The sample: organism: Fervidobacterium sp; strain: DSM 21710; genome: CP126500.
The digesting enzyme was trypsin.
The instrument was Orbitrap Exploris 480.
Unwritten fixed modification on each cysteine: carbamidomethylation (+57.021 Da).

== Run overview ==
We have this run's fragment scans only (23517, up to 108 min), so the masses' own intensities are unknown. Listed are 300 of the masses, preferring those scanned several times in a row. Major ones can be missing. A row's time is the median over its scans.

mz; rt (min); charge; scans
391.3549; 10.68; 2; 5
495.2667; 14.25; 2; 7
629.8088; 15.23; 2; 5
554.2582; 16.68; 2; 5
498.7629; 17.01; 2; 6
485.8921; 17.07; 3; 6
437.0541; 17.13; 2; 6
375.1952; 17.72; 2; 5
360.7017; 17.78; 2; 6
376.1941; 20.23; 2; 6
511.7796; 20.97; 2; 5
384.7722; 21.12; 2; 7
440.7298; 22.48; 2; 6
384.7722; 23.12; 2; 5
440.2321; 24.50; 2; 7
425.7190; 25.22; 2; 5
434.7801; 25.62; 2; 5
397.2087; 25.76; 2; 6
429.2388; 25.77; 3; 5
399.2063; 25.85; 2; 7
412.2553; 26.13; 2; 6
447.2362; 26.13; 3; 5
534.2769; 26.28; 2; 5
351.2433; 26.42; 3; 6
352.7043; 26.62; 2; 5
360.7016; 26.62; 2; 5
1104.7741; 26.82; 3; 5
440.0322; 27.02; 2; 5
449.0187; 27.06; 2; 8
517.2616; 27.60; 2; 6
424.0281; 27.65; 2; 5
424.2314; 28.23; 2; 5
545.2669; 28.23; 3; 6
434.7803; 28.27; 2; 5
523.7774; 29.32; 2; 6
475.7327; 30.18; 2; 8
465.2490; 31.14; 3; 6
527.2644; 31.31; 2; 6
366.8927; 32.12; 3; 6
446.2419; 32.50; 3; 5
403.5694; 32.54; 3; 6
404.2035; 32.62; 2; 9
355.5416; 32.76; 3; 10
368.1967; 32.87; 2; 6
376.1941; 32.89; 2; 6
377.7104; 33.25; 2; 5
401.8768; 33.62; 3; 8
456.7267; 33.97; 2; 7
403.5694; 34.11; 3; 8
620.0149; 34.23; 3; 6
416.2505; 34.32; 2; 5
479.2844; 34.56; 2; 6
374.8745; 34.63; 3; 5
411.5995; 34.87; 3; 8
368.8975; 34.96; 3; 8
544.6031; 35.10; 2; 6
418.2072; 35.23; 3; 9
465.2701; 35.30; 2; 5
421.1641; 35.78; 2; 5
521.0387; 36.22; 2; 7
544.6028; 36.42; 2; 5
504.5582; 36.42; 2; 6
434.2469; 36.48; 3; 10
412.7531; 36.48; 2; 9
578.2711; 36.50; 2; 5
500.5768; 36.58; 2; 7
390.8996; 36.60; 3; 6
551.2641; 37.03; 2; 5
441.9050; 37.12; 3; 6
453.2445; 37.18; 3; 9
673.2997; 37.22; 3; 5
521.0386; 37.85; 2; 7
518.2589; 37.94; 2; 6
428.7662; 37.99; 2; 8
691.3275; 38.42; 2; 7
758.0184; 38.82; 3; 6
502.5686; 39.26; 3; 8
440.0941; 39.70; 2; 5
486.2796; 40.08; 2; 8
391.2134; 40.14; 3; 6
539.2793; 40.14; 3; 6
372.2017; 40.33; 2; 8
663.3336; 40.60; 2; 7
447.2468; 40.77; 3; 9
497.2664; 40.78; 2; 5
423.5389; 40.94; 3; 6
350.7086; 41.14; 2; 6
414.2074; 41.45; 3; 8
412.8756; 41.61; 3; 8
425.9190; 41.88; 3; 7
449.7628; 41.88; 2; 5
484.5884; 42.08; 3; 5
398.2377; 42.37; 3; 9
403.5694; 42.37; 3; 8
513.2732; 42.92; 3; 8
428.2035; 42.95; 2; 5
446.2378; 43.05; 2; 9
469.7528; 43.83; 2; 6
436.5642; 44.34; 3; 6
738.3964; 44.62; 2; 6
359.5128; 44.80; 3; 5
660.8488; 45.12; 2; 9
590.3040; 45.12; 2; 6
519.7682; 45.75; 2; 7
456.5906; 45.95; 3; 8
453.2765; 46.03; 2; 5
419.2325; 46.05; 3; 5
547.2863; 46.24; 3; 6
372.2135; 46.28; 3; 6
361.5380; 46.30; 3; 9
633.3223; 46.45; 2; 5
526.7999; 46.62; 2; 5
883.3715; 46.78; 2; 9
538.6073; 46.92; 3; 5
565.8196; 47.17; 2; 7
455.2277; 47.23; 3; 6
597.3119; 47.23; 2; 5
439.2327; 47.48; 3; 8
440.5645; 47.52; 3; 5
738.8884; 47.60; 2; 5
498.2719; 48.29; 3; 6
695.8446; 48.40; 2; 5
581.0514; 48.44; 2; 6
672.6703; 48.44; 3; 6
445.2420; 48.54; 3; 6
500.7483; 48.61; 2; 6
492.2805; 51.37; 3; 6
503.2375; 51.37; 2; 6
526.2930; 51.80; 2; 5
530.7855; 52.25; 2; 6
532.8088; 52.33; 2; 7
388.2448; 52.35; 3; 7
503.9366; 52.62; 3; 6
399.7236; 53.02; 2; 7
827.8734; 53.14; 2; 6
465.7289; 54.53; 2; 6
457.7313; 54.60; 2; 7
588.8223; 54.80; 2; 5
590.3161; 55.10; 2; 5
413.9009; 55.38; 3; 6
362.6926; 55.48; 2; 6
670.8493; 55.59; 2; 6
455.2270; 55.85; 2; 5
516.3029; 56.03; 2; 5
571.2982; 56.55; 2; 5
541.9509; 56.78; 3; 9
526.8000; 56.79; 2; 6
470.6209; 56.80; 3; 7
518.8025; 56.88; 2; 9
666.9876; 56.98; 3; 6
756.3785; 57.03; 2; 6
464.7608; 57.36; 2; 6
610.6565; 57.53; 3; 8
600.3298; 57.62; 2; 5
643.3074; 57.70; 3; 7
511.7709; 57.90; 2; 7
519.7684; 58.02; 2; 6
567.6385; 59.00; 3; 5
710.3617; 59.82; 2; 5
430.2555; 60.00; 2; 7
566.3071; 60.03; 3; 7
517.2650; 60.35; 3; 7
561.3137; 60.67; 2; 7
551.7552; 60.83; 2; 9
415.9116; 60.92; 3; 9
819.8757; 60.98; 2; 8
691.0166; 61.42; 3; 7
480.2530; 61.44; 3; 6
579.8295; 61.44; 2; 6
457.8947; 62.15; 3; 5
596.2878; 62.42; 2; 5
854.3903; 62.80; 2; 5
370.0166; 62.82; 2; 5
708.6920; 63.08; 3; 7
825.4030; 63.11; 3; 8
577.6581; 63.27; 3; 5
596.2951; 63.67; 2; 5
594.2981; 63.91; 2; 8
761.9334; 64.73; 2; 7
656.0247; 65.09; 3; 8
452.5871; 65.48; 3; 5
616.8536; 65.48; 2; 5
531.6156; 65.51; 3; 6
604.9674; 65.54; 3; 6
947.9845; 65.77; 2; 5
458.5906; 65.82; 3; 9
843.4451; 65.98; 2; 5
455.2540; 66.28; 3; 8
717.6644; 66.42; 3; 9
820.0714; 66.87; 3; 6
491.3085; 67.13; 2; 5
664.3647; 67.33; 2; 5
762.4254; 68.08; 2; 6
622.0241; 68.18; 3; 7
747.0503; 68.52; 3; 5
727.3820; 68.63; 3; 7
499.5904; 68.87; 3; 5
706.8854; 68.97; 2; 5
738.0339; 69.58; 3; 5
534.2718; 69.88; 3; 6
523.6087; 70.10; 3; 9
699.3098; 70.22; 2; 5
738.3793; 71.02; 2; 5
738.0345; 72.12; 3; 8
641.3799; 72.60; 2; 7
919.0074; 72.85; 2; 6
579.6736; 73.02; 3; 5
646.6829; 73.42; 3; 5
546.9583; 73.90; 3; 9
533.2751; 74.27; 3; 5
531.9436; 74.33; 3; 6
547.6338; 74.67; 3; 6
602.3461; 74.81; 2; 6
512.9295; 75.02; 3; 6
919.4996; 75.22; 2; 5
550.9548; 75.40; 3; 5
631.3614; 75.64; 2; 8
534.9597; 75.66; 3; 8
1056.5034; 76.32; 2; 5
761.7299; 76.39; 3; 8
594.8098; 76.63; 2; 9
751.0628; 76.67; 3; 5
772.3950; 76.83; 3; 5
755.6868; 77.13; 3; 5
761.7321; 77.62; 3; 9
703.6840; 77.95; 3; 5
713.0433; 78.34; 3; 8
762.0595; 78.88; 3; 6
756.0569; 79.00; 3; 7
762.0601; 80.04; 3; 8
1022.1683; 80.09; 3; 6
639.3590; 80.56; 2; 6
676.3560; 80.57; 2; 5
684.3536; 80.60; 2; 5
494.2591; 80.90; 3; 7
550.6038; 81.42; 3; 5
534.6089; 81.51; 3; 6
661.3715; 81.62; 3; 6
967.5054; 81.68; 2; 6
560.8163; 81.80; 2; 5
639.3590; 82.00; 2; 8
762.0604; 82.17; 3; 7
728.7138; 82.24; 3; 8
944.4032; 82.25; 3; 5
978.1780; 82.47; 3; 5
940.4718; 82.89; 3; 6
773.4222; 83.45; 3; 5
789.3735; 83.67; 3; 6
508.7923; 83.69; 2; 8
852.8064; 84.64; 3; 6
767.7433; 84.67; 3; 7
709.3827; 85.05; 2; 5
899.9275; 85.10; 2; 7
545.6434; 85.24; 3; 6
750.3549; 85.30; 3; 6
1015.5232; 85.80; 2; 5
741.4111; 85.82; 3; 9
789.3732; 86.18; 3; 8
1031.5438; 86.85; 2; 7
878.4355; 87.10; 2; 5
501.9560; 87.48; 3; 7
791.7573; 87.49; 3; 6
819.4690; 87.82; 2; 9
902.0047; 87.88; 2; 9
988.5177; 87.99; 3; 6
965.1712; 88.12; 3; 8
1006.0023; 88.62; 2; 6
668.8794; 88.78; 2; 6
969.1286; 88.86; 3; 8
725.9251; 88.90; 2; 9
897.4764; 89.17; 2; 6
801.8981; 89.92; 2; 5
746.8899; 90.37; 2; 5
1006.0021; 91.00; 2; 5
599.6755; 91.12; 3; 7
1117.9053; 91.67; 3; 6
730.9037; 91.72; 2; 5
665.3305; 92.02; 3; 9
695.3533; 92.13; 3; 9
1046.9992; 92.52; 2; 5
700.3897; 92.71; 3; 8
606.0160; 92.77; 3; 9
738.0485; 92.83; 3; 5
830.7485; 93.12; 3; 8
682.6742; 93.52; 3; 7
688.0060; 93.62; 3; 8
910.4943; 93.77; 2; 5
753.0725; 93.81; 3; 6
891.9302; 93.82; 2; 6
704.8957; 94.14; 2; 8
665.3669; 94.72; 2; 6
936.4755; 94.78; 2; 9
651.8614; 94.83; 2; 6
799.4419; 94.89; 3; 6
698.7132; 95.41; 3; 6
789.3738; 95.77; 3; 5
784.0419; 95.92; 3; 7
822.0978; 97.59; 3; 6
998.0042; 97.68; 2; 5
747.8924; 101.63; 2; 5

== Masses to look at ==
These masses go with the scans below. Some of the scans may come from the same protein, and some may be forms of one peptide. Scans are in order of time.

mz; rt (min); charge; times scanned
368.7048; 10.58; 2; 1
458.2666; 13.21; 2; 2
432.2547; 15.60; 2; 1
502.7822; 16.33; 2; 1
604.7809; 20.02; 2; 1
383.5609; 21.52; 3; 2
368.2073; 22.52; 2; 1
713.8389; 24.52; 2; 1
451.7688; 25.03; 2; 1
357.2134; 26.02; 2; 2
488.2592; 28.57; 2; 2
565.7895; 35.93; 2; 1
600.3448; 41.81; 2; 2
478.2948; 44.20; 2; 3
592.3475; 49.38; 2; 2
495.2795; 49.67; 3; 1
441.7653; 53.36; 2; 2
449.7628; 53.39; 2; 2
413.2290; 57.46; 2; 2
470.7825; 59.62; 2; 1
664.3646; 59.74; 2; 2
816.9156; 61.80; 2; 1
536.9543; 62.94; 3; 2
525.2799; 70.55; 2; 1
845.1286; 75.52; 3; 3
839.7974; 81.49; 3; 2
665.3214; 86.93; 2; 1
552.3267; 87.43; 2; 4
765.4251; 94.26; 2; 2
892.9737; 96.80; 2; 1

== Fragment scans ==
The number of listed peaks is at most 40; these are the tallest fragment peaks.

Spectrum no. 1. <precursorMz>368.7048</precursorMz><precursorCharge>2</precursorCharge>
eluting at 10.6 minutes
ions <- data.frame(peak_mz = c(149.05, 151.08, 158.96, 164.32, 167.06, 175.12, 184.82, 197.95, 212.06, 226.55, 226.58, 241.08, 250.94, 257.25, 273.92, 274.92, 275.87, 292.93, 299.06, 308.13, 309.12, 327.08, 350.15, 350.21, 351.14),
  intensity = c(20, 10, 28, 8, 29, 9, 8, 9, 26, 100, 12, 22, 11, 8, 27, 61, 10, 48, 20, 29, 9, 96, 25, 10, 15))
Top candidate: not identified

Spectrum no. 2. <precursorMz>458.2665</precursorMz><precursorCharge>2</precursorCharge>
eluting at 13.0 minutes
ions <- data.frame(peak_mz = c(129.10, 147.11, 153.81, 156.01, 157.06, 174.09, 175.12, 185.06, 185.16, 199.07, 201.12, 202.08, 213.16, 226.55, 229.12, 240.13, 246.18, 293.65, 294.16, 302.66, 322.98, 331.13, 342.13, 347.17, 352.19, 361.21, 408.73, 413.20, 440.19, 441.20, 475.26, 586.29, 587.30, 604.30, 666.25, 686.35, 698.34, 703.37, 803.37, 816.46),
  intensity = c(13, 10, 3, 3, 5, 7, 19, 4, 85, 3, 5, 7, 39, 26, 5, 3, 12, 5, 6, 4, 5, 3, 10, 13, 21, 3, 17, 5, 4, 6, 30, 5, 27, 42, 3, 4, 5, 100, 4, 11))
Top candidate: VIVEKGDR
Assignment confidence: fairly confident
Protein: a variant or close relative of Phosphate propanoyltransferase (pduL, A0A7V4NFQ9, Fervidobacterium pennivorans)
Matched peaks: 175.12 y1+, 185.16 a2+, 201.12 int. VE-CO, 213.16 b2+, 229.12 int. VE, 293.65 y5-H2O++, 302.66 y5++, 347.17 y3+, 352.19 y6++, 408.73 y7++, 475.26 y4+, 586.29 y5-H2O+, 604.30 y5+, 686.35 y6-NH3+, 703.37 y6+, 816.46 y7+
Probable co-eluting peptide: NSEPEDVK [z=2] - 147.11 y1+, 202.08 b2+, 246.18 y2+, 331.13 b3+, 361.21 y3+, 587.30 y5+, 803.37 y7+

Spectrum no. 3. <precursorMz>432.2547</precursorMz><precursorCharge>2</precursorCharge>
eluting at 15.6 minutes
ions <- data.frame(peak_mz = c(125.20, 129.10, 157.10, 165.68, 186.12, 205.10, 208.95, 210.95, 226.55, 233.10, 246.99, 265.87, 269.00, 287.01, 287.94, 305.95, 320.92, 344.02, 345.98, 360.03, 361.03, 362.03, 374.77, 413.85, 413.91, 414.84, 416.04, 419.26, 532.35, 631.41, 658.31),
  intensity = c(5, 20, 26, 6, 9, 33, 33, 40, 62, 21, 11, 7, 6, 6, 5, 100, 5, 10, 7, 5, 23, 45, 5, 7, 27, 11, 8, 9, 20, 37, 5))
Top candidate: TMVLSGKK
Assignment confidence: fairly confident
Protein: Phosphoglucosamine mutase (glmM, A0A7V4KCI6, Fervidobacterium pennivorans)
Matched peaks: 129.10 y1-H2O+, 205.10 a2+, 233.10 b2+, 419.26 y4+, 532.35 y5+, 631.41 y6+

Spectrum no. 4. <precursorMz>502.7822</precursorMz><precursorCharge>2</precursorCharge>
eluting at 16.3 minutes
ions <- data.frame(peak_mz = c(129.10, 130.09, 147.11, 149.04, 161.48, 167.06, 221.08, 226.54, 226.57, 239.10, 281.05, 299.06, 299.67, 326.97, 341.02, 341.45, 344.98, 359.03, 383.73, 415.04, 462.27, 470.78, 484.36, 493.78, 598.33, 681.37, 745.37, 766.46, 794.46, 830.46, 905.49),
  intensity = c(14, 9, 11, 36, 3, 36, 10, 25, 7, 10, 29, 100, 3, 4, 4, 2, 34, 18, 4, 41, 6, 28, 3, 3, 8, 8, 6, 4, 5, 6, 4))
Top candidate: unknown

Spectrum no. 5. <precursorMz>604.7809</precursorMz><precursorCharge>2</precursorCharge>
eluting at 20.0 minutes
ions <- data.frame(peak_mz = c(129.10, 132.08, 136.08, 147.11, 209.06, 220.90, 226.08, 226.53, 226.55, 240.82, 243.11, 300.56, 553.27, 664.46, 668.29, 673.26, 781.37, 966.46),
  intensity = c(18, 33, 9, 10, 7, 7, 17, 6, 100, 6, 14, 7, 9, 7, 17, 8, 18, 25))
Top candidate: NQGQLDDYQK
Assignment confidence: confident
Protein: ABC transporter substrate-binding protein (JM64_04340, A0A172T370, Fervidobacterium pennivorans)
Matched peaks: 129.10 y1-H2O+, 136.08 imm. Y, 147.11 y1+, 226.08 b2-NH3+, 243.11 b2+, 553.27 y4+, 668.29 y5+, 781.37 y6+, 966.46 y8+

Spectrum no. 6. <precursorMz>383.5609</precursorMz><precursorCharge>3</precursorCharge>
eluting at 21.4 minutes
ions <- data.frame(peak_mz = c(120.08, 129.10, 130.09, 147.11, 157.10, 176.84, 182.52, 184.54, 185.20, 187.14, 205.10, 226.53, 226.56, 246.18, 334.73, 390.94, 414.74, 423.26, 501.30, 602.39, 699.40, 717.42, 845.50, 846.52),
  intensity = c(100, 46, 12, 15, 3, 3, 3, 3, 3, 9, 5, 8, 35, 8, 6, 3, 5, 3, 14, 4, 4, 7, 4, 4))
Top candidate: FGVKDKDIVK
Assignment confidence: confident
Protein: Phosphate propanoyltransferase (pduL, A0A7V4NFQ9, Fervidobacterium pennivorans)
Matched peaks: 120.08 imm. F, 129.10 y1-H2O+, 130.09 y1-NH3+, 147.11 y1+, 157.10 int. GV, 205.10 b2+, 246.18 y2+, 414.74 y7-NH3++, 423.26 y7++, 501.30 y9++, 602.39 y5+, 699.40 y6-H2O+, 717.42 y6+, 845.50 y7+

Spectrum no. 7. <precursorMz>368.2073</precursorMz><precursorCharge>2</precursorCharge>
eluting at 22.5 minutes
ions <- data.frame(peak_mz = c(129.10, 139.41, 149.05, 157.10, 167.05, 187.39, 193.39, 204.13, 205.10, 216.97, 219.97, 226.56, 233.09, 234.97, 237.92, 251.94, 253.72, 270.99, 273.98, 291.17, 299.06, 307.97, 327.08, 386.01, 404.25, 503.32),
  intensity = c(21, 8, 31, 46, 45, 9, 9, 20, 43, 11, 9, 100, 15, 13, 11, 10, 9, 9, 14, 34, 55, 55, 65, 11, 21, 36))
Against scan 3, the neutral mass is about 128.09 Da lighter. The peaks in common include scan 3's b2+. Shifted by that mass: scan 3's y4+ to 291.17 (y3+ here), y5+ to 404.25 (y4+ here), y6+ to 503.32 (y5+ here).
Top candidate: TMVLSGK
Assignment confidence: confident
Protein: Phosphoglucosamine mutase (glmM, A0A7V4KCI6, Fervidobacterium pennivorans)
Matched peaks: 129.10 y1-H2O+, 204.13 y2+, 205.10 a2+, 233.09 b2+, 291.17 y3+, 404.25 y4+, 503.32 y5+

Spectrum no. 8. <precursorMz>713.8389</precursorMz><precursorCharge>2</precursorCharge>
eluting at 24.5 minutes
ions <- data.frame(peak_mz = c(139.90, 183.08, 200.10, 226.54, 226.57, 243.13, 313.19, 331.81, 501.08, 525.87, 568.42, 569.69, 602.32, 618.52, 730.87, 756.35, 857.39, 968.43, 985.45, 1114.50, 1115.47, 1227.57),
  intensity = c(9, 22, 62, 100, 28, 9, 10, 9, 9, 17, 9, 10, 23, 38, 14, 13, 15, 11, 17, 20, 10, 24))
Top candidate: AQIEQTTSEYEK
Assignment confidence: fairly confident
Protein: Chaperonin GroEL (groEL, A0A172T4A3, Fervidobacterium pennivorans)
Matched peaks: 183.08 b2-NH3+, 200.10 b2+, 243.13 int. IE, 313.19 b3+, 756.35 y6+, 857.39 y7+, 968.43 y8-NH3+, 985.45 y8+, 1114.50 y9+, 1227.57 y10+

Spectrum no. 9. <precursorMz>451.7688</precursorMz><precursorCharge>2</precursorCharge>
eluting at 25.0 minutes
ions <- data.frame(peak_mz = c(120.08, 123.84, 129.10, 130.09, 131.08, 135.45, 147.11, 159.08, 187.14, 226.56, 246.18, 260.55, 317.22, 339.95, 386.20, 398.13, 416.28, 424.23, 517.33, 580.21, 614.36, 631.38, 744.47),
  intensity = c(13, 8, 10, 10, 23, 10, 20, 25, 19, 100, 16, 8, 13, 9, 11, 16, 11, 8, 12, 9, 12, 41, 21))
Top candidate: GTLNTVAVK
Assignment confidence: confident
Protein: Chaperonin GroEL (groEL, A0A172T4A3, Fervidobacterium pennivorans)
Matched peaks: 129.10 y1-H2O+, 130.09 y1-NH3+, 131.08 a2+, 147.11 y1+, 159.08 b2+, 246.18 y2+, 317.22 y3+, 386.20 b4+, 416.28 y4+, 517.33 y5+, 631.38 y6+, 744.47 y7+

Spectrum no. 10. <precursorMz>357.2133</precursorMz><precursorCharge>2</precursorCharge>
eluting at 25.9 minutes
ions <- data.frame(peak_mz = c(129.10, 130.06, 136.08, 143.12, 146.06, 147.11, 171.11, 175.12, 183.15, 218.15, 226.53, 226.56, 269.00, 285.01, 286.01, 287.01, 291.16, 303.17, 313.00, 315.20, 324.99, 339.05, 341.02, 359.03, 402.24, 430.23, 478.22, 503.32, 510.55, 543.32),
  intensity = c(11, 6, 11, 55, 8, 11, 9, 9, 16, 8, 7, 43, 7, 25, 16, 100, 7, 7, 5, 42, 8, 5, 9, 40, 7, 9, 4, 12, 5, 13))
Top candidate: GIIDPAK
Assignment confidence: confident
Protein: Chaperonin GroEL (groEL, A0A172T4A3, Fervidobacterium pennivorans)
Matched peaks: 129.10 y1-H2O+, 143.12 a2+, 147.11 y1+, 171.11 b2+, 218.15 y2+, 315.20 y3+, 430.23 y4+, 543.32 y5+

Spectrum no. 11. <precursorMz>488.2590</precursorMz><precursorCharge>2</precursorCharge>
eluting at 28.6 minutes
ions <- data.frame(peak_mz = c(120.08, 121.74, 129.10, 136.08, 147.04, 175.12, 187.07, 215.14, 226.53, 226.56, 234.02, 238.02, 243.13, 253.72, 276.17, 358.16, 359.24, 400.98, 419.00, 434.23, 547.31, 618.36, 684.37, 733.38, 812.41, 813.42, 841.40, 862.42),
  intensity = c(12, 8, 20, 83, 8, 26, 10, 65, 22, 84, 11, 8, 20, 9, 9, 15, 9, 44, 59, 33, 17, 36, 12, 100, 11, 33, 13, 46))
Top candidate: IEDALSATR
Assignment confidence: confident
Protein: Chaperonin GroEL (groEL, A0A172T4A3, Fervidobacterium pennivorans)
Matched peaks: 175.12 y1+, 187.07 int. DA, 215.14 a2+, 243.13 b2+, 276.17 y2+, 358.16 b3+, 434.23 y4+, 547.31 y5+, 618.36 y6+, 733.38 y7+, 862.42 y8+

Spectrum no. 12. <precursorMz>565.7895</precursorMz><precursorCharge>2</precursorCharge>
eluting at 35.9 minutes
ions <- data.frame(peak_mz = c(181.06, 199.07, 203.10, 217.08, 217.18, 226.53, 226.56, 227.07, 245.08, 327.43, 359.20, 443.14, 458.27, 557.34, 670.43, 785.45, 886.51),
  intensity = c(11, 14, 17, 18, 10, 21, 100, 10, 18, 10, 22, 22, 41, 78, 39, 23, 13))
Top candidate: EDTDIVVRPS
Assignment confidence: confident
Protein: Phosphoglucosamine mutase (glmM, A0A7V4KCI6, Fervidobacterium pennivorans)
Matched peaks: 203.10 y2+, 217.08 a2+, 227.07 b2-H2O+, 245.08 b2+, 359.20 y3+, 443.14 b4-H2O+, 458.27 y4+, 557.34 y5+, 670.43 y6+, 785.45 y7+, 886.51 y8+

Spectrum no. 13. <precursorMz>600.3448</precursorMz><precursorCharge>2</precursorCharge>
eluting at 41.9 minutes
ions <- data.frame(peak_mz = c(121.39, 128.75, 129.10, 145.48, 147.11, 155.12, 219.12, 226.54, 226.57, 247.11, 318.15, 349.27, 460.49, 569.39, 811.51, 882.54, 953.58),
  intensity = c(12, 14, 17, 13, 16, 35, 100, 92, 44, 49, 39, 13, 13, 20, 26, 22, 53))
Top candidate: M(+15.99)VAAGANPILVK
Assignment confidence: fairly confident
Protein: Chaperonin GroEL (groEL, A0A172T4A3, Fervidobacterium pennivorans)
Matched peaks: 129.10 y1-H2O+, 147.11 y1+, 219.12 a2+, 247.11 b2+, 318.15 b3+, 811.51 y8+, 882.54 y9+, 953.58 y10+

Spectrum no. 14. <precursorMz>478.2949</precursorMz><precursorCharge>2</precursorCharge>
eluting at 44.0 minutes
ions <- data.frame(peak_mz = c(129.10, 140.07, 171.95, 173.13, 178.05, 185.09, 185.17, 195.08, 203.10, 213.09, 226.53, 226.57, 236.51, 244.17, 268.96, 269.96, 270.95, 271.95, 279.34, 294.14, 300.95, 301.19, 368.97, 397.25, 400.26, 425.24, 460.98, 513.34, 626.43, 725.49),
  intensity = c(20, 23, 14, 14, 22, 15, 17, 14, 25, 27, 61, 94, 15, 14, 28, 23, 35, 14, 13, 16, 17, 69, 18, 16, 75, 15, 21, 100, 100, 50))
Top candidate: ETVIIVGPK
Assignment confidence: confident
Protein: Phosphate propanoyltransferase (pduL, A0A7V4NFQ9, Fervidobacterium pennivorans)
Matched peaks: 129.10 y1-H2O+, 203.10 a2+, 213.09 b2-H2O+, 244.17 y2+, 301.19 y3+, 400.26 y4+, 425.24 b4-H2O+, 513.34 y5+, 626.43 y6+, 725.49 y7+

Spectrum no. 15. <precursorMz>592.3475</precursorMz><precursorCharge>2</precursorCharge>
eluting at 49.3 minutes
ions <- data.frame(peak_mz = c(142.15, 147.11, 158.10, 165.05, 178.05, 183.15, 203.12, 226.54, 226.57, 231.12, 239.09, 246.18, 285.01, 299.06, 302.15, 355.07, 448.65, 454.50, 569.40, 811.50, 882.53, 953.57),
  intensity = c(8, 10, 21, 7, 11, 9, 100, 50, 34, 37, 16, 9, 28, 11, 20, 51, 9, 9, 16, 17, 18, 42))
Against scan 13, the neutral mass is about 15.99 Da lighter. Recurring here: that scan's y1+, y8+, y9+ and y10+. Shifted by that mass: scan 13's b2+ to 231.12, b3+ to 302.15.
Top candidate: MVAAGANPILVK
Assignment confidence: confident
Protein: Chaperonin GroEL (groEL, A0A172T4A3, Fervidobacterium pennivorans)
Matched peaks: 147.11 y1+, 203.12 a2+, 231.12 b2+, 246.18 y2+, 302.15 b3+, 569.40 y5+, 811.50 y8+, 882.53 y9+, 953.57 y10+

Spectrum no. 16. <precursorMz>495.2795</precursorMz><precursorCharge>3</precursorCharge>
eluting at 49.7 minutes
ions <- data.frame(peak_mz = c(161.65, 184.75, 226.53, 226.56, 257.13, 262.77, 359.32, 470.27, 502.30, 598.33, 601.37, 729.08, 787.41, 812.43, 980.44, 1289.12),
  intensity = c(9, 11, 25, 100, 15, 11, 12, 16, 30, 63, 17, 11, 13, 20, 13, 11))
Top candidate: RALEAGVDAVANAVK
Assignment confidence: fairly confident
Protein: Chaperonin GroEL (groEL, A0A172T4A3, Fervidobacterium pennivorans)
Matched peaks: 470.27 b4+, 502.30 y5+, 598.33 b6+, 601.37 y6+, 812.43 b8+

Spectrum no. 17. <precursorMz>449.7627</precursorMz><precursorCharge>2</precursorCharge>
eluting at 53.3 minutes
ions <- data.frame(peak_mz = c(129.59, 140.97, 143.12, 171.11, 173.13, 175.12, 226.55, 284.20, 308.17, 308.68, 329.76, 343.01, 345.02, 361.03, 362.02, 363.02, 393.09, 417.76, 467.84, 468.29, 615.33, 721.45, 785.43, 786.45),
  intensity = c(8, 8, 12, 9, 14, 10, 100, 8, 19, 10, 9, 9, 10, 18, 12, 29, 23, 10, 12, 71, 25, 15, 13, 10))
Top candidate: LGIM(+15.99)PPVR
Assignment confidence: confident
Protein: Phosphate propanoyltransferase (pduL, A0A7V4NFQ9, Fervidobacterium pennivorans)
Matched peaks: 143.12 a2+, 171.11 b2+, 175.12 y1+, 284.20 b3+, 308.17 y5++, 468.29 y4+, 615.33 y5+, 785.43 y7+

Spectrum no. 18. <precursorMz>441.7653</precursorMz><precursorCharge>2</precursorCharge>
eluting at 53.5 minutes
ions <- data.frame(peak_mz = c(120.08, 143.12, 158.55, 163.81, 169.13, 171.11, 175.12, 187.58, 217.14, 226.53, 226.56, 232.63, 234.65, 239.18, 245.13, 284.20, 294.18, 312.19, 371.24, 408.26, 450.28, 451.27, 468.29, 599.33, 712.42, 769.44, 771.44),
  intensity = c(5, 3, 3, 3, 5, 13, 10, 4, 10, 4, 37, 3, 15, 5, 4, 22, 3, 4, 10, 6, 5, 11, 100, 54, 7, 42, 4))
Against scan 17, this peptide measures about 15.99 Da lighter. Recurring here: that scan's b2+, b3+, y1+ and y4+. Shifted by that mass: scan 17's y5+ to 599.33, y7+ to 769.44.
Top candidate: LGIMPPVR
Assignment confidence: confident
Protein: Phosphate propanoyltransferase (pduL, A0A7V4NFQ9, Fervidobacterium pennivorans)
Matched peaks: 143.12 a2+, 171.11 b2+, 175.12 y1+, 217.14 int. IM-CO, 234.65 y4++, 245.13 int. IM, 284.20 b3+, 294.18 int. PPV, 371.24 y3+, 450.28 y4-H2O+, 451.27 y4-NH3+, 468.29 y4+, 599.33 y5+, 712.42 y6+, 769.44 y7+

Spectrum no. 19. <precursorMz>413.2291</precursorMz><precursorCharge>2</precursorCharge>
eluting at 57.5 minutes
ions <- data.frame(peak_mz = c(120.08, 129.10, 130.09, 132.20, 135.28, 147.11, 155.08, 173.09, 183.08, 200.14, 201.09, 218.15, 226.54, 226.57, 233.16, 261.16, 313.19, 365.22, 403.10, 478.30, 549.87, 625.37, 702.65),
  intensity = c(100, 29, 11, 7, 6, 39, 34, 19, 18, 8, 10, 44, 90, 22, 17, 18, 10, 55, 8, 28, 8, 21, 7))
Top candidate: EAFLFAK
Assignment confidence: confident
Protein: ABC transporter substrate-binding protein (JM64_04340, A0A172T370, Fervidobacterium pennivorans)
Matched peaks: 120.08 imm. F, 129.10 y1-H2O+, 130.09 y1-NH3+, 147.11 y1+, 173.09 a2+, 183.08 b2-H2O+, 200.14 y2-H2O+, 201.09 b2+, 218.15 y2+, 233.16 int. FL-CO, 261.16 int. FL, 313.19 y5++, 365.22 y3+, 478.30 y4+, 625.37 y5+

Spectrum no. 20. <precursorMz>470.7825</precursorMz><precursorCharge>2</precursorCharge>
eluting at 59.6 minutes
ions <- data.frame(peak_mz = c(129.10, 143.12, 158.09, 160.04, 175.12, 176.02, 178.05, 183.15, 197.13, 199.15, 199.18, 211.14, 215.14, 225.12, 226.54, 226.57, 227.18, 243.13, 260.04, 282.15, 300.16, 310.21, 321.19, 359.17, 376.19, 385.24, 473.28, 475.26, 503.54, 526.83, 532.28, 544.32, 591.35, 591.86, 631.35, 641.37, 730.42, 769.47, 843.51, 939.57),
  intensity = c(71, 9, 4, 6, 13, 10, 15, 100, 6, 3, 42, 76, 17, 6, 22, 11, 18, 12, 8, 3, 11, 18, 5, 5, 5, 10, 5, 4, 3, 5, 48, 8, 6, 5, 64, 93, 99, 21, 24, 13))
Top candidate: PIVVGVSNR
Assignment confidence: confident
Protein: a variant or close relative of Phosphate propanoyltransferase (pduL, A0A7V4NFQ9, Fervidobacterium pennivorans)
Matched peaks: 158.09 y1-NH3+, 175.12 y1+, 183.15 a2+, 199.15 int. VV, 211.14 b2+, 310.21 b3+, 359.17 y3-NH3+, 376.19 y3+, 475.26 y4+, 532.28 y5+, 631.35 y6+, 730.42 y7+, 843.51 y8+

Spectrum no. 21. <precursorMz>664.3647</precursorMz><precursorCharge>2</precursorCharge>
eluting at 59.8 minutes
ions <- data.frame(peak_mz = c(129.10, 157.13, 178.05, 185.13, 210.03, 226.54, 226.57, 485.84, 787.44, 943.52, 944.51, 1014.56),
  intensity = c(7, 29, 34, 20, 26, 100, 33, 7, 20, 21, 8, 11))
Top candidate: ALEAGVDAVANAVK
Assignment confidence: fairly confident
Protein: Chaperonin GroEL (groEL, A0A172T4A3, Fervidobacterium pennivorans)
Matched peaks: 129.10 y1-H2O+, 157.13 a2+, 185.13 b2+, 787.44 y8+, 943.52 y10+, 1014.56 y11+

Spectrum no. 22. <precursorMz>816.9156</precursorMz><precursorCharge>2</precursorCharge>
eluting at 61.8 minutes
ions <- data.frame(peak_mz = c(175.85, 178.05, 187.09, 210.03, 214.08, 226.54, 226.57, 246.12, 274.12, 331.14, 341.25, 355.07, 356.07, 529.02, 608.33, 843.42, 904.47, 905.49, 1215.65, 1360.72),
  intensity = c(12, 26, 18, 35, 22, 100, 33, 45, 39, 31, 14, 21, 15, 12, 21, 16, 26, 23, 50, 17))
Top candidate: SWGSPTITNDGVSIAK
Assignment confidence: fairly confident
Protein: Chaperonin GroEL (groEL, A0A172T4A3, Fervidobacterium pennivorans)
Matched peaks: 246.12 a2+, 274.12 b2+, 331.14 b3+, 608.33 y12++, 904.47 y9+, 1215.65 y12+

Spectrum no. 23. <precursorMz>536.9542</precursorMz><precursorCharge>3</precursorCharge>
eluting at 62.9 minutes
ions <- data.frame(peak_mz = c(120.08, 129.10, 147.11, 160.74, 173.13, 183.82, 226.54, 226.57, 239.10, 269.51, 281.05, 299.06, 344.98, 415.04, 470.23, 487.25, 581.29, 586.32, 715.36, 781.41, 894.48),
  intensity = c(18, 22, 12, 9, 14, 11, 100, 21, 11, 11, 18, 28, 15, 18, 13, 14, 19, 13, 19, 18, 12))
Top candidate: KETQVEISLTDAFK
Assignment confidence: fairly confident
Protein: Phosphate propanoyltransferase (pduL, A0A7V4NFQ9, Fervidobacterium pennivorans)
Matched peaks: 120.08 imm. F, 129.10 y1-H2O+, 147.11 y1+, 470.23 b4-NH3+, 487.25 b4+, 581.29 y5+, 586.32 b5+, 715.36 b6+, 781.41 y7+, 894.48 y8+

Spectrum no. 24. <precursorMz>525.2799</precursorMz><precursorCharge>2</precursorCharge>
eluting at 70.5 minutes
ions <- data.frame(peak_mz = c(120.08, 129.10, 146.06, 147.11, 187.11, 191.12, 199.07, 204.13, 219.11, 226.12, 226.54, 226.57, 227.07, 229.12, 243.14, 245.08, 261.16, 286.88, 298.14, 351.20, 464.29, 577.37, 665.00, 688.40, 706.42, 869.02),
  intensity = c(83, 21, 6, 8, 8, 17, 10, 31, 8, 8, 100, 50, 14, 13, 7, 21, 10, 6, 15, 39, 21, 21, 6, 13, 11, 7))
Top candidate: EDVEILFGK
Assignment confidence: confident
Protein: Phosphate propanoyltransferase (pduL, A0A7V4NFQ9, Fervidobacterium pennivorans)
Matched peaks: 120.08 imm. F, 129.10 y1-H2O+, 147.11 y1+, 187.11 y2-NH3+, 204.13 y2+, 227.07 b2-H2O+, 229.12 int. VE, 245.08 b2+, 261.16 int. LF, 351.20 y3+, 464.29 y4+, 577.37 y5+, 688.40 y6-H2O+, 706.42 y6+

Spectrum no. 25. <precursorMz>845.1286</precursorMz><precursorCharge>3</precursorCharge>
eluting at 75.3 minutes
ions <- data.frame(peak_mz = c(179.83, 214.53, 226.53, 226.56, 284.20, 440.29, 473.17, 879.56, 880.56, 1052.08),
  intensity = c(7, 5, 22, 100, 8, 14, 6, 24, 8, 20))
Top candidate: LGIM(+15.99)PPVRDSGDLEGTPGIVIVGPK
Assignment confidence: tentative
Protein: Phosphate propanoyltransferase (pduL, A0A7V4NFQ9, Fervidobacterium pennivorans), if the peptide is right
Matched peaks: 284.20 b3+, 440.29 y9++, 879.56 y9+, 1052.08 y21++

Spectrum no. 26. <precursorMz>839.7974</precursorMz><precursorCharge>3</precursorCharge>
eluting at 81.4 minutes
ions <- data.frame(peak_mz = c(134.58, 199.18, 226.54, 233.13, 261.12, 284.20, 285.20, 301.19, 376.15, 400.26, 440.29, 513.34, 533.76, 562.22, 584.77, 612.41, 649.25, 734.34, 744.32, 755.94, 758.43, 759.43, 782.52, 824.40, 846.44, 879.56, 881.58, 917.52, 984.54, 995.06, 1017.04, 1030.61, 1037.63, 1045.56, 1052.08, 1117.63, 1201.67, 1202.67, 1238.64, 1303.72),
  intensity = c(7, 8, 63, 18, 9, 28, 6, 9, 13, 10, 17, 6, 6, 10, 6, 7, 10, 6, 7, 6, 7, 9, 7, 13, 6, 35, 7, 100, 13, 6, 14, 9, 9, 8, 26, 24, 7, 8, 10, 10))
Top candidate: LGIMPPVRDSGDLEGTPGIVIVGPK
Assignment confidence: fairly confident
Protein: Phosphate propanoyltransferase (pduL, A0A7V4NFQ9, Fervidobacterium pennivorans)
Matched peaks: 284.20 b3+, 301.19 y3+, 400.26 y4+, 440.29 y9++, 513.34 y5+, 612.41 y6+, 782.52 y8+, 879.56 y9+, 1037.63 y11+, 1052.08 y21++, 1202.67 y24++, 1238.64 b12+

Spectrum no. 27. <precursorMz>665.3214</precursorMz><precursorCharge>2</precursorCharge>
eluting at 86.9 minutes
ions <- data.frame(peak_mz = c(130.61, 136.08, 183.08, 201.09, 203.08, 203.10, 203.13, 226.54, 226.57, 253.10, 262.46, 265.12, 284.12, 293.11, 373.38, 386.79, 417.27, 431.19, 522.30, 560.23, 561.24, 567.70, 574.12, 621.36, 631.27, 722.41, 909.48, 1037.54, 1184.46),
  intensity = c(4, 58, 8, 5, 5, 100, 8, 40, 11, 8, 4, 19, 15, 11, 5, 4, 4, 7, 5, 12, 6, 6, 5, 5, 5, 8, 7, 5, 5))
Top candidate: YEEWTVDLFK
Assignment confidence: fairly confident
Protein: ABC transporter substrate-binding protein (JM64_04340, A0A172T370, Fervidobacterium pennivorans)
Matched peaks: 136.08 imm. Y, 265.12 a2+, 293.11 b2+, 522.30 y4+, 621.36 y5+, 722.41 y6+, 1037.54 y8+

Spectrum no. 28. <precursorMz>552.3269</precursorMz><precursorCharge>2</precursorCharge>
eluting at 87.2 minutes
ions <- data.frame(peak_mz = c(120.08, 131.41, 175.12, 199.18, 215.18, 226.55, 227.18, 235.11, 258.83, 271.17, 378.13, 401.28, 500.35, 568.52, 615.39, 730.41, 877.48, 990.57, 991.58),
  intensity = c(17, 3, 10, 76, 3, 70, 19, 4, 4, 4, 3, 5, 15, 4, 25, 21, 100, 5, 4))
Top candidate: LIFDDVLIR
Assignment confidence: confident
Protein: Phosphate propanoyltransferase (pduL, A0A7V4NFQ9, Fervidobacterium pennivorans)
Matched peaks: 120.08 imm. F, 175.12 y1+, 199.18 a2+, 227.18 b2+, 271.17 y2-NH3+, 378.13 int. FDD, 401.28 y3+, 500.35 y4+, 615.39 y5+, 730.41 y6+, 877.48 y7+, 990.57 y8+

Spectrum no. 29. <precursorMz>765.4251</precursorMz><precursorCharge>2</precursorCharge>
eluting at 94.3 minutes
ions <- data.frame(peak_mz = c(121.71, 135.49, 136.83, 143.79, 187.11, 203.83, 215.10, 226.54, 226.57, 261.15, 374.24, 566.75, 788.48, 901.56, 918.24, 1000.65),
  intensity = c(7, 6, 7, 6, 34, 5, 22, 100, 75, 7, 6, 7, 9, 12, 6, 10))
Top candidate: DVEGEVLTTLVLNK
Assignment confidence: fairly confident
Protein: Chaperonin GroEL (groEL, A0A172T4A3, Fervidobacterium pennivorans)
Matched peaks: 187.11 a2+, 215.10 b2+, 261.15 y2+, 374.24 y3+, 788.48 y7+, 901.56 y8+, 1000.65 y9+

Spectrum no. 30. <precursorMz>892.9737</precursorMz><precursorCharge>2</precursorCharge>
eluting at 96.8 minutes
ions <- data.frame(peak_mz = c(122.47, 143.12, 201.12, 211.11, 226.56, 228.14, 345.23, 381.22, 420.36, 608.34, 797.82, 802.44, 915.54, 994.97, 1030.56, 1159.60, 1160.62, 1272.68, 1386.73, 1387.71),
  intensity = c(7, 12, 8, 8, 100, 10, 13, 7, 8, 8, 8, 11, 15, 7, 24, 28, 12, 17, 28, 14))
Top candidate: EVGINLEDLTLQDLGR
Assignment confidence: fairly confident
Protein: Chaperonin GroEL (groEL, A0A172T4A3, Fervidobacterium pennivorans)
Matched peaks: 201.12 a2+, 211.11 b2-H2O+, 228.14 int. IN, 345.23 y3+, 381.22 b4-H2O+, 608.34 b6-H2O+, 802.44 y7+, 915.54 y8+, 1030.56 y9+, 1159.60 y10+, 1272.68 y11+, 1386.73 y12+

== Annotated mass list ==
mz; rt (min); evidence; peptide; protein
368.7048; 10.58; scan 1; unlabelled; -
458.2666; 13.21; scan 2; VIVEKGDR; a variant or close relative of pduL
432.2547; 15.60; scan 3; TMVLSGKK; glmM
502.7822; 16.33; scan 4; unlabelled; -
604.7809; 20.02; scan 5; NQGQLDDYQK; ABC transporter substrate-binding protein (A0A172T370)
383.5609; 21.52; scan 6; FGVKDKDIVK; pduL
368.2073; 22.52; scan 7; TMVLSGK; glmM
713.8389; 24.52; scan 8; AQIEQTTSEYEK; groEL
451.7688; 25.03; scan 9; GTLNTVAVK; groEL
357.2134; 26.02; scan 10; GIIDPAK; groEL
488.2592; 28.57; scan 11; IEDALSATR; groEL
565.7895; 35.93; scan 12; EDTDIVVRPS; glmM
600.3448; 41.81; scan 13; M(+15.99)VAAGANPILVK; groEL
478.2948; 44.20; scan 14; ETVIIVGPK; pduL
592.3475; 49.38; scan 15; MVAAGANPILVK; groEL
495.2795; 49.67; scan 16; RALEAGVDAVANAVK; groEL
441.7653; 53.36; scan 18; LGIMPPVR; pduL
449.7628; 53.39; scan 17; LGIM(+15.99)PPVR; pduL
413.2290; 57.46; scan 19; EAFLFAK; ABC transporter substrate-binding protein (A0A172T370)
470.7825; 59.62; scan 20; PIVVGVSNR; a variant or close relative of pduL
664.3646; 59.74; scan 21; ALEAGVDAVANAVK; groEL
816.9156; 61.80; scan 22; SWGSPTITNDGVSIAK; groEL
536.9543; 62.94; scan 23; KETQVEISLTDAFK; pduL
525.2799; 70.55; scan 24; EDVEILFGK; pduL
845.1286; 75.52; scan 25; LGIM(+15.99)PPVRDSGDLEGTPGIVIVGPK (uncertain); pduL, if the peptide is right
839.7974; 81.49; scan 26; LGIMPPVRDSGDLEGTPGIVIVGPK; pduL
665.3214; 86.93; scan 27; YEEWTVDLFK; ABC transporter substrate-binding protein (A0A172T370)
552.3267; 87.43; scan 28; LIFDDVLIR; pduL
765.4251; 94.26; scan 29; DVEGEVLTTLVLNK; groEL
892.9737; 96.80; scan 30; EVGINLEDLTLQDLGR; groEL

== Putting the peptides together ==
- Scans 2, 6, 14, 17, 18, 20, 23, 24, 26 and 28: 9 peptides of Phosphate propanoyltransferase (pduL, A0A7V4NFQ9, Fervidobacterium pennivorans) or of its close relatives. Scan 25 may belong here too.
- Scans 3, 7 and 12: 3 peptides of Phosphoglucosamine mutase (glmM, A0A7V4KCI6, Fervidobacterium pennivorans). These scans cover residues 163-170 and 211-220 of its 259 residues.
- Scans 5, 19 and 27: 3 peptides of ABC transporter substrate-binding protein (JM64_04340, A0A172T370, Fervidobacterium pennivorans). These scans cover residues 153-162, 241-250 and 317-323 of its 462 residues.
- Scans 8, 9, 10, 11, 13, 15, 16, 21, 22, 29 and 30: 10 peptides of Chaperonin GroEL (groEL, A0A172T4A3, Fervidobacterium pennivorans). These scans cover residues 13-27, 42-57, 105-116, 251-264, 267-275, 302-317, 349-360, 394-402 and 492-498 of its 538 residues.